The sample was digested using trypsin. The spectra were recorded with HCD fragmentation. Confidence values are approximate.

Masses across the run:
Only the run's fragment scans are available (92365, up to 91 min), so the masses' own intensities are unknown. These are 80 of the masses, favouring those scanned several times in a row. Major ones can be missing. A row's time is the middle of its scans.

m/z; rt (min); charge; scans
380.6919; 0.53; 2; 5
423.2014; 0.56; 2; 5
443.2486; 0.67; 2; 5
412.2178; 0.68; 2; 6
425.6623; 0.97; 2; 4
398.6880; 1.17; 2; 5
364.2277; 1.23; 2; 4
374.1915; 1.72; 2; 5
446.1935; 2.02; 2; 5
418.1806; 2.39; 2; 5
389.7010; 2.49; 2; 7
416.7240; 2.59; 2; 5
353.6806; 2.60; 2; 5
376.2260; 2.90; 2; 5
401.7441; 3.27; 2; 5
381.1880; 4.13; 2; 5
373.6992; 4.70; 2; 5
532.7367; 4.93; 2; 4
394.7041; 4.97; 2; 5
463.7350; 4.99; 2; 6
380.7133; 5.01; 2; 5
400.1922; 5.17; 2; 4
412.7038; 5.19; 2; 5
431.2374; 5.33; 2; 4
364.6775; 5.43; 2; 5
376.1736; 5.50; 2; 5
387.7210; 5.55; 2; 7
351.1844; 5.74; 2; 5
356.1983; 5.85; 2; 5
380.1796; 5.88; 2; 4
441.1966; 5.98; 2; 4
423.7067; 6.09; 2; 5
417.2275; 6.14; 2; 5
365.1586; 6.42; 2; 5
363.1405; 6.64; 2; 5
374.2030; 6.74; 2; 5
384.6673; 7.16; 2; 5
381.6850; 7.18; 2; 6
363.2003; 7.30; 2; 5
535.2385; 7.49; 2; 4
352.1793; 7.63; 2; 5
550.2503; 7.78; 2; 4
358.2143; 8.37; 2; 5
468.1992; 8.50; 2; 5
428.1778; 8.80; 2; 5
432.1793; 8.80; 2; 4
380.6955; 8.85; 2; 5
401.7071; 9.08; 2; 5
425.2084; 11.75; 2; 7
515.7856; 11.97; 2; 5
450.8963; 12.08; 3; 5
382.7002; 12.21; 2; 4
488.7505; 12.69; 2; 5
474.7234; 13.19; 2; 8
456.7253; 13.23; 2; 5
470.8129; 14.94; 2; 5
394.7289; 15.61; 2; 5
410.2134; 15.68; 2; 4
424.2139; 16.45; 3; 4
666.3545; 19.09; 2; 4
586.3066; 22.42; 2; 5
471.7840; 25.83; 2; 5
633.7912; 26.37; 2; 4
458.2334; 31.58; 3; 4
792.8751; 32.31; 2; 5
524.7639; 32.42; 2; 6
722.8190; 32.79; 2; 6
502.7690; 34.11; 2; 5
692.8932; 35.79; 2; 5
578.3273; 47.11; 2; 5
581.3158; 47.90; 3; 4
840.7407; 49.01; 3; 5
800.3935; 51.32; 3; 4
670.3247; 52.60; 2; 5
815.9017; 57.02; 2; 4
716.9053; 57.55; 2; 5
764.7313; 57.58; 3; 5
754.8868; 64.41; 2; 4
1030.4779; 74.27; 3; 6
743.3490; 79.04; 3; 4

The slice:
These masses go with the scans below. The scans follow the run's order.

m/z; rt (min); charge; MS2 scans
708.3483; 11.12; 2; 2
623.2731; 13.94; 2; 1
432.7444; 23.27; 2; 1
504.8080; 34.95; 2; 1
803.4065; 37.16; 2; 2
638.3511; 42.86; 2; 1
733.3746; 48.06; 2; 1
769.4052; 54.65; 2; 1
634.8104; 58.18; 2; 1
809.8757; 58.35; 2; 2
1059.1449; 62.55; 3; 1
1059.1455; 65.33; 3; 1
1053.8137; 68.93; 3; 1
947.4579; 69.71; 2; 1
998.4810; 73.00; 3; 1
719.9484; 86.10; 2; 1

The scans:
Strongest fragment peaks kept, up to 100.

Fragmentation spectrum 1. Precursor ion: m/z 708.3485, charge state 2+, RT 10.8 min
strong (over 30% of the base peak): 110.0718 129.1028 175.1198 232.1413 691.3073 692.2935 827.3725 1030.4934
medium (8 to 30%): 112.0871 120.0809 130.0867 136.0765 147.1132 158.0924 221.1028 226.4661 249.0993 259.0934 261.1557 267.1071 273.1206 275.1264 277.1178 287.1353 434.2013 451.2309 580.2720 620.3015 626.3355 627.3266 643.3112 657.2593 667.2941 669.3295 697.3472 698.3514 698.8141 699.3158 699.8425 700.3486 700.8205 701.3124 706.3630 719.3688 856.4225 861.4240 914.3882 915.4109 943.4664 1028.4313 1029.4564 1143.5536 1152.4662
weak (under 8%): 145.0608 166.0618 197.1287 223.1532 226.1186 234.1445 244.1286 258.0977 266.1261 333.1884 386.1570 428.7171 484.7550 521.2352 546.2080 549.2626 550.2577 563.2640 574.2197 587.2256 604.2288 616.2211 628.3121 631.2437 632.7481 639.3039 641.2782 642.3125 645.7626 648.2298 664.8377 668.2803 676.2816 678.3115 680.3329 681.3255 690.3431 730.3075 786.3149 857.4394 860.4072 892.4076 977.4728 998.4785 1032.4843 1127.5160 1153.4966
Fragment assignments: 175.12 y1 | 333.19 y3 | 549.26 y5 | 620.30 y6 | 719.37 y7 | 856.42 y8 | 428.72 y8^2 | 943.47 y9 | 1030.49 y10 | 664.84 y13^2 | 145.06 b2 | 273.12 b3 | 158.09 y1-NH3 | 699.84 prec-NH3^2 | 110.07 imm H | 112.09 imm R-NH3
Top candidate: SGQISSHVASESAR
Certainty: confident

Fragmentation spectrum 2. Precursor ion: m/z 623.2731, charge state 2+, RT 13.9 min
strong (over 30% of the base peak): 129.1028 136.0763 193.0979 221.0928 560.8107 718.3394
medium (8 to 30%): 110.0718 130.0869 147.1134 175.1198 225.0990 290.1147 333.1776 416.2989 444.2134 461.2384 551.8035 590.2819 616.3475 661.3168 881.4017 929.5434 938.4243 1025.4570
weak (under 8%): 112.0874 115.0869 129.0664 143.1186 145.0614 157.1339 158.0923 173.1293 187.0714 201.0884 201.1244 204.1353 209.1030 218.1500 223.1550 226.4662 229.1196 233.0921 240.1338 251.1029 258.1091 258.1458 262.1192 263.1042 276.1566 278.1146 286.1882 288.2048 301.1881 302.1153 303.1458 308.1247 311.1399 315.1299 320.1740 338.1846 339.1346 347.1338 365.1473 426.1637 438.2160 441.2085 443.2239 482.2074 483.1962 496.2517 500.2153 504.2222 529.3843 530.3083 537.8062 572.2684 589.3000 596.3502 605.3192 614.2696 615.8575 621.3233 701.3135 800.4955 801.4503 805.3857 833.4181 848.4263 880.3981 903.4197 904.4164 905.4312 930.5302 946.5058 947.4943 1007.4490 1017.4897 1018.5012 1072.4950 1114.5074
Fragment assignments: 147.11 y1 | 276.16 y2 | 333.18 y3 | 461.24 y4 | 590.28 y5 | 661.32 y6 | 718.34 y7 | 881.40 y8 | 441.21 y8^2 | 938.42 y9 | 1025.46 y10 | 221.09 b2 | 308.12 b3 | 365.15 b4 | 129.10 y1-H2O | 130.09 y1-NH3 | 258.15 y2-H2O | 443.22 y4-H2O | 444.21 y4-NH3 | 572.27 y5-H2O | 701.31 y7-NH3 | 1007.45 y10-H2O | 504.22 y10-H2O^2 | 290.11 b3-H2O | 347.13 b4-H2O | 193.10 a2 | 614.27 prec-H2O^2 | 129.07 int GA | 145.06 int SG | 187.07 int GE | 201.09 int AE | 233.09 int YS-H2O | 251.10 int YS | 258.11 int EQ | 278.11 int GYG | 315.13 int EQG | 136.08 imm Y
Top candidate: GYSGYGAEQGEK
Certainty: confident

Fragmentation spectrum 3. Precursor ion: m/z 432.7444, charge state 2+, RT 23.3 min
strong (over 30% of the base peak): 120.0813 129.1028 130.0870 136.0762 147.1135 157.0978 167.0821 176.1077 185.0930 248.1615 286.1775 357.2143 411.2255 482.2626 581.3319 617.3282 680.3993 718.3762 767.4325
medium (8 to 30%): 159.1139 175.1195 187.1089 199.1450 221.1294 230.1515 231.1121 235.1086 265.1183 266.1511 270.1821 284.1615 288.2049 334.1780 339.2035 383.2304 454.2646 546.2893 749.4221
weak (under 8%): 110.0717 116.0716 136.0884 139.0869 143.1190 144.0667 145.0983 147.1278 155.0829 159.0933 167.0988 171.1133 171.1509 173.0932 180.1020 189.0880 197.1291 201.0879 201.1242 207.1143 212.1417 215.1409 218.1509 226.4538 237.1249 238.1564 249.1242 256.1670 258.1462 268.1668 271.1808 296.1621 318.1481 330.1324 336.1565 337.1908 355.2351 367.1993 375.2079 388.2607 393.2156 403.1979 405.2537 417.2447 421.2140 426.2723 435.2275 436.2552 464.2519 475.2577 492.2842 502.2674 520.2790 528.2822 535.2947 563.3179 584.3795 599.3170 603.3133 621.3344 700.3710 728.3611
Fragment assignments: 147.11 y1 | 248.16 y2 | 411.23 y3 | 482.26 y4 | 581.33 y5 | 680.40 y6 | 767.43 y7 | 185.09 b2 | 284.16 b3 | 383.23 b4 | 454.26 b5 | 617.33 b6 | 718.38 b7 | 129.10 y1-H2O | 130.09 y1-NH3 | 230.15 y2-H2O | 393.22 y3-H2O | 464.25 y4-H2O | 563.32 y5-H2O | 749.42 y7-H2O | 167.08 b2-H2O | 266.15 b3-H2O | 436.26 b5-H2O | 599.32 b6-H2O | 700.37 b7-H2O | 157.10 a2 | 256.17 a3 | 355.24 a4 | 426.27 a5 | 143.12 int VA-CO | 159.11 int SV-CO | 171.11 int VA | 171.15 int VV-CO | 187.11 int SV | 199.15 int VV | 207.11 int AY-CO | 235.11 int AY | 237.12 int YT-CO | 265.12 int YT | 268.17 int SVV-H2O | 270.18 int VVA | 286.18 int SVV | 318.15 int AYT-H2O | 334.18 int VAY | 336.16 int AYT | 357.21 int SVVA | 435.23 int VAYT | 136.08 imm Y
Top candidate: PSVVAYTK
Certainty: confident

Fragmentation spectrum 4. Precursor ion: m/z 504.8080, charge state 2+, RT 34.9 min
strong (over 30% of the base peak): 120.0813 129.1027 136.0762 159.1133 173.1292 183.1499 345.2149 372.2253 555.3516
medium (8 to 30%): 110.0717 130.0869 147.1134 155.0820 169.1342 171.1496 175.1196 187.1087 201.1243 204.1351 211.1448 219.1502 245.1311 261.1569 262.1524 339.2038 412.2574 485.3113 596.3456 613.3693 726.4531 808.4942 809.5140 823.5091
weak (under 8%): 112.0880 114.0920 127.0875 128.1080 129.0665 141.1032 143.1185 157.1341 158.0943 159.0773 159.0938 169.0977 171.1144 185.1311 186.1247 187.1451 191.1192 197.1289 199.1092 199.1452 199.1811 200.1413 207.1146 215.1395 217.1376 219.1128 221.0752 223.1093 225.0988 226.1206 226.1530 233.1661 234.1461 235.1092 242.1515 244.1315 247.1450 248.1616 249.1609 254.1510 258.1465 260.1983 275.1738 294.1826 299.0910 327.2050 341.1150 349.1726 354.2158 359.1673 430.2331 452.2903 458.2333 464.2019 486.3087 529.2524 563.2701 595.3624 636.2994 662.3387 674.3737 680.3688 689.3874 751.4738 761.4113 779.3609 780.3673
Fragment assignments: 147.11 y1 | 248.16 y2 | 345.21 y3 | 555.35 y5 | 751.47 y7 | 808.49 y8 | 201.12 b2 | 258.15 b3 | 129.10 y1-H2O | 130.09 y1-NH3 | 327.21 y3-H2O | 173.13 a2 | 254.15 int VGP | 294.18 int PVP
Top candidate: TVGPVPLPTK
Certainty: confident
Probable second peptide in the scan: FVVVVDDSK/2 at m/z 504.27, with 234.15 y2 | 247.15 b2 | 349.17 y3 | 464.20 y4 | 563.27 y5 | 662.34 y6 | 761.41 y7

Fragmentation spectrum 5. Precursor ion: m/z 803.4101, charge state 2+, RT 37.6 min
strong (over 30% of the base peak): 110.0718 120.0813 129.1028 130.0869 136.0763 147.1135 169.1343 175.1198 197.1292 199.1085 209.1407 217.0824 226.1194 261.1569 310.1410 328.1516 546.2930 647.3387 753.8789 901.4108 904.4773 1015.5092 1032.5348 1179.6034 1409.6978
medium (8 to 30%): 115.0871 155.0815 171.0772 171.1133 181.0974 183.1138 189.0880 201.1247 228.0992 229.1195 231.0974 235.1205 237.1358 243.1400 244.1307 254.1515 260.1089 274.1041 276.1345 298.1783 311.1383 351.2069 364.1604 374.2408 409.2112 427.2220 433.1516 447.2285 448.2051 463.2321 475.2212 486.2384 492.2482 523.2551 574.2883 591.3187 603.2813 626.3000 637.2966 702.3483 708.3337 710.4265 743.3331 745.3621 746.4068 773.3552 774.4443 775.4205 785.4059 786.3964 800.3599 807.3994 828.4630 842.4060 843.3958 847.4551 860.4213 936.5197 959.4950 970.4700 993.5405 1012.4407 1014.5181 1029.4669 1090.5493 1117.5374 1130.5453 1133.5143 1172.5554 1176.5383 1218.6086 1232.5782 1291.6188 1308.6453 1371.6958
Fragment assignments: 147.11 y1 | 261.16 y2 | 374.24 y3 | 546.29 y5 | 647.34 y6 | 746.41 y7 | 847.46 y8 | 904.48 y9 | 1032.53 y10 | 1179.60 y11 | 1308.65 y12 | 1409.70 y13 | 753.88 y14^2 | 197.13 b2 | 298.18 b3 | 427.22 b4 | 574.29 b5 | 702.35 b6 | 860.42 b8 | 959.50 b9 | 1232.58 b12 | 129.10 y1-H2O | 130.09 y1-NH3 | 244.13 y2-NH3 | 1014.52 y10-H2O | 1015.51 y10-NH3 | 1291.62 y12-NH3 | 745.36 y14-NH3^2 | 409.21 b4-H2O | 842.41 b8-H2O | 843.40 b8-NH3 | 169.13 a2 | 171.11 int PT-CO | 181.10 int PT-H2O | 183.11 int TV-H2O | 199.11 int PT | 201.12 int TV | 229.12 int DI | 231.10 int TE | 274.10 int TGD | 276.13 int FQ | 310.14 int PTE-H2O | 328.15 int PTE | 475.22 int PTEF | 603.28 int PTEFQ | 120.08 imm F
Top candidate: VPTEFQGTVTGDINK
Certainty: confident

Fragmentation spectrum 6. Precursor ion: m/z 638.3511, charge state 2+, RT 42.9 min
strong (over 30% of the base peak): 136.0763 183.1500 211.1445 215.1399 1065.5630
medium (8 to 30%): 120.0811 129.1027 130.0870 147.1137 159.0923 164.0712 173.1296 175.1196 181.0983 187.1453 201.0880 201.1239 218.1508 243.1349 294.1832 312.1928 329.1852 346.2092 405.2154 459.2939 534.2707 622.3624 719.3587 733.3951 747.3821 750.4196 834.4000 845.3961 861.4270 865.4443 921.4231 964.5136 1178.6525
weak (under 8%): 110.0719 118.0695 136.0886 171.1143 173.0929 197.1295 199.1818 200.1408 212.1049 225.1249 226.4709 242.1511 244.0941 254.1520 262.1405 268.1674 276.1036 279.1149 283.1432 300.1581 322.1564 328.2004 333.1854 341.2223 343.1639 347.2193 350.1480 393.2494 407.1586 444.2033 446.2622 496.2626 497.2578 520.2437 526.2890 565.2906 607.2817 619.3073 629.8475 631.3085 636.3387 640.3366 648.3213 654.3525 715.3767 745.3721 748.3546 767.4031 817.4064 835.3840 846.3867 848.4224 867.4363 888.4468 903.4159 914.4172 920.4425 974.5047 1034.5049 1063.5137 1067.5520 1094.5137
Fragment assignments: 147.11 y1 | 218.15 y2 | 346.21 y3 | 459.29 y4 | 622.36 y5 | 750.42 y6 | 865.44 y7 | 964.51 y8 | 1065.56 y9 | 1178.65 y10 | 211.14 b2 | 312.19 b3 | 526.29 b5 | 654.35 b6 | 817.41 b7 | 129.10 y1-H2O | 130.09 y1-NH3 | 200.14 y2-H2O | 201.12 y2-NH3 | 328.20 y3-H2O | 329.19 y3-NH3 | 733.40 y6-NH3 | 848.42 y7-NH3 | 294.18 b3-H2O | 393.25 b4-H2O | 636.34 b6-H2O | 183.15 a2 | 629.85 prec-NH3^2 | 187.15 int LT-CO | 197.13 int LT-H2O | 215.14 int LT | 242.15 int LQ | 244.09 int DQ | 343.16 int VDQ | 405.22 int QYL | 407.16 int DQY | 520.24 int DQYL | 136.08 imm Y
Top candidate: PLTVDQYLQAK
Certainty: confident

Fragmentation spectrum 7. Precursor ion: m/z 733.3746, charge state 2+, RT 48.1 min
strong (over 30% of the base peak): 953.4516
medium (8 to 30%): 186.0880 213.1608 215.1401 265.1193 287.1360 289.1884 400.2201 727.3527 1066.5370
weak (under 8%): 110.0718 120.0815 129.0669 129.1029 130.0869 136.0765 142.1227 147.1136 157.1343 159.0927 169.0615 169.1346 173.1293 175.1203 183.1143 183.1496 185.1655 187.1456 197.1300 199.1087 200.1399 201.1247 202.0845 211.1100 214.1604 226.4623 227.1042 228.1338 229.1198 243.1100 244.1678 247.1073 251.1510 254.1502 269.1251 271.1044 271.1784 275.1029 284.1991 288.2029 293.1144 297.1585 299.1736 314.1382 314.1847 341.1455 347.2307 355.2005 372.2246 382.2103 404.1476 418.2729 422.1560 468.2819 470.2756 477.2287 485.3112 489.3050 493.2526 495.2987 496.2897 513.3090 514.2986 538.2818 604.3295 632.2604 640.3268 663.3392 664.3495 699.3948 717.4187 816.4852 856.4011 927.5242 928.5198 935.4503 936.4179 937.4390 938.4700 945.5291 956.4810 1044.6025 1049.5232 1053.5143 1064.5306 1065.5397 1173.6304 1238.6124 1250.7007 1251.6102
Fragment assignments: 147.11 y1 | 347.23 y3 | 418.27 y4 | 489.31 y5 | 604.33 y6 | 717.42 y7 | 816.49 y8 | 945.53 y9 | 1044.60 y10 | 1173.63 y11 | 293.11 b2 | 422.16 b3 | 129.10 y1-H2O | 130.09 y1-NH3 | 927.52 y9-H2O | 275.10 b2-H2O | 404.15 b3-H2O | 632.26 b5-H2O | 265.12 a2 | 136.08 imm Y | 928.52 y9-H2O M+1
Top candidate: EYEVEVIDAATVK
Certainty: confident

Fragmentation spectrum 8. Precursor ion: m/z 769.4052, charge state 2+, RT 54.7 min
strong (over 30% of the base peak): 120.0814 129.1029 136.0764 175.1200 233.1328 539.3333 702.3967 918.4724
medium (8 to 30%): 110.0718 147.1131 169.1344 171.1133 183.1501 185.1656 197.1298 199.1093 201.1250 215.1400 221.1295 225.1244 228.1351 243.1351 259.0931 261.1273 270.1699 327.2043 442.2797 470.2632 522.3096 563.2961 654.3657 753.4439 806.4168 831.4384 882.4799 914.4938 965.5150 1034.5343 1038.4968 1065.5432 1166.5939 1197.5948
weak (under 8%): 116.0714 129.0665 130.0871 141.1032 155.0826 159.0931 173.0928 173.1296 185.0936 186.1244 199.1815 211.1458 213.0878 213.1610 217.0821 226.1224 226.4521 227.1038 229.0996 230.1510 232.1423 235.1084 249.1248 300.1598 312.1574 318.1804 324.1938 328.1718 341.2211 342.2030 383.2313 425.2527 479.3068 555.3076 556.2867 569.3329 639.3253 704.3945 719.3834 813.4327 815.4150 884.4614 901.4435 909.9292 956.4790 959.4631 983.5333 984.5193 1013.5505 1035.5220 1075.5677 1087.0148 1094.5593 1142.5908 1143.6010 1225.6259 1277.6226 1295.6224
Fragment assignments: 175.12 y1 | 563.30 y5 | 719.38 y7 | 806.42 y8 | 1034.53 y10 | 1197.59 y11 | 213.16 b2 | 341.22 b3 | 324.19 b3-NH3 | 185.17 a2 | 120.08 imm F | 136.08 imm Y
Top candidate: LVQYDISGVPFGSR
Certainty: leaning
Alternative assignments: LVQYDLSGVPFGSR (doubtful)
Probable second peptide in the scan: M[+15.9949]IPTKPMVVETFSEYPPLGR/3 at m/z 770.06, with 232.14 y2 | 261.13 b2 | 442.28 y4 | 539.33 y5 | 702.40 y6 | 815.42 b7 | 831.44 y7 | 914.49 b8 | 918.47 y8 | 1013.55 b9 | 1065.54 y9 | 1166.59 y10

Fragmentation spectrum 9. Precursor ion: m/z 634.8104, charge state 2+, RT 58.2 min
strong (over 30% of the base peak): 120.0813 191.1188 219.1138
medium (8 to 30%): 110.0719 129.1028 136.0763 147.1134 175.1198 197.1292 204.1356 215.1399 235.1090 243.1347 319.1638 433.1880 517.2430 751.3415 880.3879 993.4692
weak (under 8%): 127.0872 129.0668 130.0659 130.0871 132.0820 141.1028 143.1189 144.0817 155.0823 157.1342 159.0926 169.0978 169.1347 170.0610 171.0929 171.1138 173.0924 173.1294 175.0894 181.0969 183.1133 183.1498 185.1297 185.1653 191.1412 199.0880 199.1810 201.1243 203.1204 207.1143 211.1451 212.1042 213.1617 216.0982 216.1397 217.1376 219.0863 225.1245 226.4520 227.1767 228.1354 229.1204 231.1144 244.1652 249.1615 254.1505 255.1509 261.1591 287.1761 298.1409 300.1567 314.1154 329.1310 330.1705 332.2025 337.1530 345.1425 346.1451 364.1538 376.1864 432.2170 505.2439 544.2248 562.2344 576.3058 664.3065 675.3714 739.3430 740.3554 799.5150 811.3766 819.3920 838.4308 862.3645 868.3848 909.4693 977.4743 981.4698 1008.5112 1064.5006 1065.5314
Fragment assignments: 147.11 y1 | 204.14 y2 | 319.16 y3 | 376.19 y4 | 576.31 y6 | 675.37 y7 | 838.43 y8 | 909.47 y9 | 129.10 y1-H2O | 130.09 y1-NH3 | 235.11 a2 | 120.08 imm F | 136.08 imm Y
Top candidate: DFPAYVSLGN[+0.9840]GK
Certainty: fairly confident

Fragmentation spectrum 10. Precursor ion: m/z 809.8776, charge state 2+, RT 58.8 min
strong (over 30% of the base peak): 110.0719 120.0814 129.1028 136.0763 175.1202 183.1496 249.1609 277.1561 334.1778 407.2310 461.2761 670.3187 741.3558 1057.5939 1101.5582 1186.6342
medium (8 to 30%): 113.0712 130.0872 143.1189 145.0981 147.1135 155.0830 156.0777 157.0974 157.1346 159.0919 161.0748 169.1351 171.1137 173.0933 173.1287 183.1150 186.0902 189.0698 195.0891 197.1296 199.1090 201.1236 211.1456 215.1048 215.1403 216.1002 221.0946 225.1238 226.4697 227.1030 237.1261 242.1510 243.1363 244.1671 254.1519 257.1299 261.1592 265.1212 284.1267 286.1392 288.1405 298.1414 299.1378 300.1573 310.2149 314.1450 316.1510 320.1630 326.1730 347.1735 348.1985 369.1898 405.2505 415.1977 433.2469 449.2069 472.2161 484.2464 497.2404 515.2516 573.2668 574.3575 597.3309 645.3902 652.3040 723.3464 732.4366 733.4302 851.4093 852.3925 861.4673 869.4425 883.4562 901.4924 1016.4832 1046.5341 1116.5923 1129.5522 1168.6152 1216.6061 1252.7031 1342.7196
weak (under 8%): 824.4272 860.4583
Fragment assignments: 156.08 y1 | 314.15 y3 | 415.20 y4 | 472.22 y5 | 573.27 y6 | 670.32 y7 | 741.36 y8 | 1016.48 y10 | 1129.55 y11 | 1216.61 y12 | 189.07 b2 | 288.14 b3 | 652.30 y7-H2O | 723.35 y8-H2O | 851.41 y9-H2O | 852.39 y9-NH3 | 161.07 a2 | 216.10 int GTG | 298.14 int DSL-H2O | 316.15 int DSL | 347.17 int FQA | 515.25 int PTGTGT | 110.07 imm H | 120.08 imm F
Top candidate: GMVDSLFQAPTGTGTH
Certainty: confident

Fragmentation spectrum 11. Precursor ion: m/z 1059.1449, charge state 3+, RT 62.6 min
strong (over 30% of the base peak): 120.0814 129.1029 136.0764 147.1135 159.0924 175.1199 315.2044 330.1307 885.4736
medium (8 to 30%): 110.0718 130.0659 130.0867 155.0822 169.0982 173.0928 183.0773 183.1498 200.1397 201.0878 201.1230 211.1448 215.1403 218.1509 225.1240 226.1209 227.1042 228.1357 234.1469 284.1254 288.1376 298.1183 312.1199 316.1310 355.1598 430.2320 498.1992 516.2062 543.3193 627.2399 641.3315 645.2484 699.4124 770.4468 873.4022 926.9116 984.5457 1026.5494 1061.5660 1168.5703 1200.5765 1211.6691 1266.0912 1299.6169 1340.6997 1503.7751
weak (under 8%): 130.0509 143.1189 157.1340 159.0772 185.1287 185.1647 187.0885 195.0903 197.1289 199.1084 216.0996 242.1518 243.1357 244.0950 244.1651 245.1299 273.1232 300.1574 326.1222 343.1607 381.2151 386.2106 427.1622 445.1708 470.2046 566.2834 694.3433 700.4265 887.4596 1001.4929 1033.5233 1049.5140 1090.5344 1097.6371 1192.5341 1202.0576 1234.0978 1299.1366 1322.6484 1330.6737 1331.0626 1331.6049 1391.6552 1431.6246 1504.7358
Fragment assignments: 147.11 y1 | 218.15 y2 | 315.20 y3 | 430.23 y4 | 543.32 y5 | 699.41 y7 | 770.45 y8 | 885.47 y9 | 984.55 y10 | 1097.64 y11 | 1211.67 y12 | 1340.70 y13 | 1503.78 y14 | 1033.52 y19^2 | 1090.53 y20^2 | 1200.58 y22^2 | 1266.09 y23^2 | 201.09 b2 | 330.13 b3 | 516.21 b4 | 645.25 b5 | 129.10 y1-H2O | 130.09 y1-NH3 | 200.14 y2-H2O | 201.12 y2-NH3 | 1234.10 y23-CH4SO^2 | 183.08 b2-H2O | 312.12 b3-H2O | 498.20 b4-H2O | 627.24 b5-H2O | 173.09 a2 | 169.10 int PA | 216.10 int EN-CO | 228.14 int NL | 244.10 int EN | 284.13 int DPA | 288.14 int EW-CO | 298.12 int EW-H2O | 316.13 int EW | 343.16 int VDAG | 427.16 int EWE-H2O | 445.17 int EWE | 136.08 imm Y | 159.09 imm W
Top candidate: EAEWEMGYNAM[+15.9949]TDKYENLVDAGVIDPAK
Certainty: confident

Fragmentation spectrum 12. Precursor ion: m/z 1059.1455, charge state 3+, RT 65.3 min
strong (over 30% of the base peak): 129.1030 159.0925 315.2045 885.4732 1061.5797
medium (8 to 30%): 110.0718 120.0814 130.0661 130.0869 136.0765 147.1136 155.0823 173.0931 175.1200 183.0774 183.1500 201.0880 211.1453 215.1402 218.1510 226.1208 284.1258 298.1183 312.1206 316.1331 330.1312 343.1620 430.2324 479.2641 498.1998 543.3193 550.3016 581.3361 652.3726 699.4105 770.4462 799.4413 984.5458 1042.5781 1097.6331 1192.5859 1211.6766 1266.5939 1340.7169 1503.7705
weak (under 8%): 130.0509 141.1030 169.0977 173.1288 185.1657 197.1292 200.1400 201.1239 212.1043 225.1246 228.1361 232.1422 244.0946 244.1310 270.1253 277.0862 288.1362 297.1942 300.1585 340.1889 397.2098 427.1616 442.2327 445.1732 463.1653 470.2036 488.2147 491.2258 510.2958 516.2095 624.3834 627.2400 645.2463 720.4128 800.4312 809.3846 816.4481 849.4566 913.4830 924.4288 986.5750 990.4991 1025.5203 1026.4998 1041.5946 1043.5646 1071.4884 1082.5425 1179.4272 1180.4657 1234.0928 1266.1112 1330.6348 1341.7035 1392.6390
The same precursor as scan 11, but 3 min later. A modification may sit on another residue here, which would move the fragments between the two sites. Shared peaks include scan 11's y8, y9, y10, y11, y12, y13, y14 and y23^2.
Fragment assignments: 147.11 y1 | 218.15 y2 | 315.20 y3 | 430.23 y4 | 543.32 y5 | 699.41 y7 | 770.45 y8 | 885.47 y9 | 984.55 y10 | 1097.63 y11 | 1211.68 y12 | 1340.72 y13 | 1503.77 y14 | 816.45 y15^2 | 1025.52 y19^2 | 1082.54 y20^2 | 1192.59 y22^2 | 1266.11 y23^2 | 1330.63 y24^2 | 201.09 b2 | 330.13 b3 | 516.21 b4 | 645.25 b5 | 129.10 y1-H2O | 130.09 y1-NH3 | 200.14 y2-H2O | 201.12 y2-NH3 | 297.19 y3-H2O | 624.38 y6-H2O | 183.08 b2-H2O | 312.12 b3-H2O | 498.20 b4-H2O | 627.24 b5-H2O | 173.09 a2 | 488.21 a4 | 141.10 int PA-CO | 169.10 int PA | 228.14 int NL | 244.09 int EN | 244.13 int DK | 277.09 int EM[+15.9949] | 284.13 int DPA | 288.14 int EW-CO | 316.13 int EW | 343.16 int VDAG | 397.21 int IDPA | 427.16 int EWE-H2O | 442.23 int NLVD | 445.17 int EWE | 463.17 int WEM[+15.9949] | 136.08 imm Y | 159.09 imm W
Top candidate: EAEWEM[+15.9949]GYNAMTDKYENLVDAGVIDPAK
Certainty: confident

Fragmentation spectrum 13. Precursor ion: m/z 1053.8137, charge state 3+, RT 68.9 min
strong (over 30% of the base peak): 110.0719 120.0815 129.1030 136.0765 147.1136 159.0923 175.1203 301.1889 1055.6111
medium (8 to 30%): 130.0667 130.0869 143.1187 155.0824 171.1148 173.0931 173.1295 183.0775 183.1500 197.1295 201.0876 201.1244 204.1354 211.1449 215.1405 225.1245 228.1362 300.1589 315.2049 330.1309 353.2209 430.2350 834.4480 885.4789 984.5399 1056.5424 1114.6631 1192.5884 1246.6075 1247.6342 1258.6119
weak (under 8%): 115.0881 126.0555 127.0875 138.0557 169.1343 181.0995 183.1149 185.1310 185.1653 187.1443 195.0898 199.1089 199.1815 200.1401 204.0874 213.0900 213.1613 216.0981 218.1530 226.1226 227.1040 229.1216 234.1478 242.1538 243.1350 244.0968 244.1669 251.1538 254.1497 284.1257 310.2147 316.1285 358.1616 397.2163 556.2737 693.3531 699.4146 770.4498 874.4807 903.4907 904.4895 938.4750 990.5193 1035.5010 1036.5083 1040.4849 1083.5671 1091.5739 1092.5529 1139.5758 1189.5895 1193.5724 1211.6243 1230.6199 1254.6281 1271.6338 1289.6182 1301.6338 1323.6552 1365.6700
Compared with scan 11, the neutral mass is about 15.99 Da lighter. Shared peaks include that scan's y1, y2, y3, y4, y7, y8, y9 and y10. Shifted by that mass, divided by the ion's charge: scan 11's y22^2 to 1192.59.
Fragment assignments: 147.11 y1 | 218.15 y2 | 315.20 y3 | 430.24 y4 | 699.41 y7 | 770.45 y8 | 885.48 y9 | 984.54 y10 | 1192.59 y22^2 | 201.09 b2 | 330.13 b3 | 129.10 y1-H2O | 130.09 y1-NH3 | 200.14 y2-H2O | 201.12 y2-NH3 | 183.08 b2-H2O | 173.09 a2 | 228.14 int AGV | 244.10 int DAG | 284.13 int DPA | 136.08 imm Y | 159.09 imm W
Top candidate: EAEWEMGYNAMTDKYENLVDAGVIDPAK
Certainty: fairly confident

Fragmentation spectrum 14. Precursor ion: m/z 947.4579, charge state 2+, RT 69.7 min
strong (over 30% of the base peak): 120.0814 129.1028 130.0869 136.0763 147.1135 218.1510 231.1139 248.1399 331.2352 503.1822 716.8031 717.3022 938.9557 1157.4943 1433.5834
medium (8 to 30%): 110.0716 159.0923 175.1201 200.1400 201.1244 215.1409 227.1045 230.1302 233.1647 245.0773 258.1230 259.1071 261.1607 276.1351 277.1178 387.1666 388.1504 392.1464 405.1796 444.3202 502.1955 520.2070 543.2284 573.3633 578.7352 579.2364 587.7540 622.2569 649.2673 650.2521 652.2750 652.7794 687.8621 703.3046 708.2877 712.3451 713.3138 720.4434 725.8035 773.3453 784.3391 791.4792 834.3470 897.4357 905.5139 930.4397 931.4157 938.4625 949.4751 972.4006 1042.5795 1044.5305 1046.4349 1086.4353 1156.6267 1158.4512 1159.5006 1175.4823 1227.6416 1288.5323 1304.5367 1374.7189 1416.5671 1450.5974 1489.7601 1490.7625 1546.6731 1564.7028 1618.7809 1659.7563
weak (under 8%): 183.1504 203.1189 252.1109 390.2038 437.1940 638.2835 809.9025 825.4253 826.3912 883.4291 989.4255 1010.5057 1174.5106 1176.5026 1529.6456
Fragment assignments: 147.11 y1 | 218.15 y2 | 331.24 y3 | 444.32 y4 | 573.36 y5 | 720.44 y6 | 791.48 y7 | 905.51 y8 | 1042.58 y9 | 1156.63 y10 | 1227.64 y11 | 1374.72 y12 | 687.86 y12^2 | 1489.76 y13 | 1618.78 y14 | 809.90 y14^2 | 883.43 y15^2 | 276.14 b2 | 405.18 b3 | 520.21 b4 | 989.43 b8 | 1174.51 b10 | 587.75 b10^2 | 1450.60 b12 | 725.80 b12^2 | 129.10 y1-H2O | 130.09 y1-NH3 | 200.14 y2-H2O | 201.12 y2-NH3 | 258.12 b2-H2O | 259.11 b2-NH3 | 387.17 b3-H2O | 388.15 b3-NH3 | 502.20 b4-H2O | 503.18 b4-NH3 | 649.27 b5-H2O | 650.25 b5-NH3 | 834.35 b7-H2O | 972.40 b8-NH3 | 1086.44 b9-NH3 | 543.23 b9-H2O^2 | 578.74 b10-H2O^2 | 579.24 b10-NH3^2 | 1304.54 b11-NH3 | 652.28 b11-H2O^2 | 652.78 b11-NH3^2 | 1433.58 b12-NH3 | 716.80 b12-H2O^2 | 717.30 b12-NH3^2 | 1546.67 b13-NH3 | 773.35 b13-H2O^2 | 1659.76 b14-NH3 | 248.14 a2 | 938.46 prec-H2O^2 | 938.96 prec-NH3^2 | 245.08 int ED | 252.11 int NH | 277.12 int FE | 390.20 int FEL | 392.15 int FED | 437.19 int ANHN | 110.07 imm H | 120.08 imm F | 1490.76 y13 M+1
Top candidate: QFEDFANHNAFELLAK
Certainty: confident

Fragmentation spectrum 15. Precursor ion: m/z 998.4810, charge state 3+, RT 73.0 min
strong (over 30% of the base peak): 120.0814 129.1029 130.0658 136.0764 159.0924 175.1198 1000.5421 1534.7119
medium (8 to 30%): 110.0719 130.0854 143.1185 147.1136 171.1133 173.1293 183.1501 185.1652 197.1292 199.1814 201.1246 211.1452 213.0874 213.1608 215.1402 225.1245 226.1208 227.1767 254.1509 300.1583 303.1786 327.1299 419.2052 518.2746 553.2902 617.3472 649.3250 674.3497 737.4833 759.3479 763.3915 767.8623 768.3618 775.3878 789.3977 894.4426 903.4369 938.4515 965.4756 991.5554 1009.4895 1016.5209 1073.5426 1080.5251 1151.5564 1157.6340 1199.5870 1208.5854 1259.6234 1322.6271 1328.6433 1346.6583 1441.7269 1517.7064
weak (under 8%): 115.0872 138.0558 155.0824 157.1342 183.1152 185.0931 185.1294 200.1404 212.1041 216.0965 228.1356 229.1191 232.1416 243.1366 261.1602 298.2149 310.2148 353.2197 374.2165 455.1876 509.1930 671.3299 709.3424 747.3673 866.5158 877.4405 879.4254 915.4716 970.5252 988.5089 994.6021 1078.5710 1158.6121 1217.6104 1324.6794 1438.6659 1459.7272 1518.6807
Fragment assignments: no assignments
Top candidate: none found

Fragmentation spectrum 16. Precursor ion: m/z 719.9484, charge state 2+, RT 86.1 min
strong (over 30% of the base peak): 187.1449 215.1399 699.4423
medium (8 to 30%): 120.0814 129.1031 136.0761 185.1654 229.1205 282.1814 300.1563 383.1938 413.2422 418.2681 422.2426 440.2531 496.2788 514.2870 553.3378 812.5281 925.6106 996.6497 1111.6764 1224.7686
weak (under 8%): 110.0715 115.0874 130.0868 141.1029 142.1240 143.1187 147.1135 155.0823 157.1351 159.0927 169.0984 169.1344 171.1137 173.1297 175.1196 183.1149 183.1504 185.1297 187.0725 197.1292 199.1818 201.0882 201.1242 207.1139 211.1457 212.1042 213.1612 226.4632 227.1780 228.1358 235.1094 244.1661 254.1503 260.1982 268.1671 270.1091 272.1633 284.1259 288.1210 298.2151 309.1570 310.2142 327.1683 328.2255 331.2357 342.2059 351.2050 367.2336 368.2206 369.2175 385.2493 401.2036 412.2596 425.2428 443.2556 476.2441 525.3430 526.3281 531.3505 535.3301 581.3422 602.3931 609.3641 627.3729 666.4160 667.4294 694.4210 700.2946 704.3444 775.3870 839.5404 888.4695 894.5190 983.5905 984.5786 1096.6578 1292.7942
Fragment assignments: 147.11 y1 | 260.20 y2 | 331.24 y3 | 418.27 y4 | 531.35 y5 | 602.39 y6 | 699.44 y7 | 812.53 y8 | 925.61 y9 | 996.65 y10 | 1111.68 y11 | 1224.77 y12 | 215.14 b2 | 328.23 b3 | 443.26 b4 | 514.29 b5 | 627.37 b6 | 1292.79 b13 | 129.10 y1-H2O | 130.09 y1-NH3 | 197.13 b2-H2O | 310.21 b3-H2O | 425.24 b4-H2O | 496.28 b5-H2O | 609.36 b6-H2O | 187.14 a2 | 141.10 int PA-CO | 157.14 int AL-CO | 169.10 int PA | 173.13 int LS-CO | 183.11 int LS-H2O | 183.15 int IP-CO | 185.13 int AL | 187.07 int DA | 199.18 int LL-CO | 201.12 int LS | 211.15 int IP | 227.18 int LL | 229.12 int LD | 254.15 int ALS-H2O | 272.16 int ALS | 282.18 int IPA | 298.22 int ALI | 300.16 int LDA | 342.21 int LLD | 369.22 int PALS | 385.25 int LSAL | 413.24 int LLDA | 440.25 int PALSA | 553.34 int PALSAL
Top candidate: TLLDALIPALSALK
Certainty: confident

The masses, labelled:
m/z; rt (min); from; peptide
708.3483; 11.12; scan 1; SGQISSHVASESAR
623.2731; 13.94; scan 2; GYSGYGAEQGEK
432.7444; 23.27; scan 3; PSVVAYTK
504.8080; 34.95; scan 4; TVGPVPLPTK
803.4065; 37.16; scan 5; VPTEFQGTVTGDINK
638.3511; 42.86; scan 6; PLTVDQYLQAK
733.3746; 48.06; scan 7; EYEVEVIDAATVK
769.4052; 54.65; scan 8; LVQYDISGVPFGSR (I or L uncertain)
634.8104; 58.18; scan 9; DFPAYVSLGN[+0.9840]GK
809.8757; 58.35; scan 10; GMVDSLFQAPTGTGTH
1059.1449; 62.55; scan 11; EAEWEMGYNAM[+15.9949]TDKYENLVDAGVIDPAK
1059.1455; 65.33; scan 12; EAEWEM[+15.9949]GYNAMTDKYENLVDAGVIDPAK
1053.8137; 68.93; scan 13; EAEWEMGYNAMTDKYENLVDAGVIDPAK
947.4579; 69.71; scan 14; QFEDFANHNAFELLAK
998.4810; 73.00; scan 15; not assigned
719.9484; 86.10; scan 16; TLLDALIPALSALK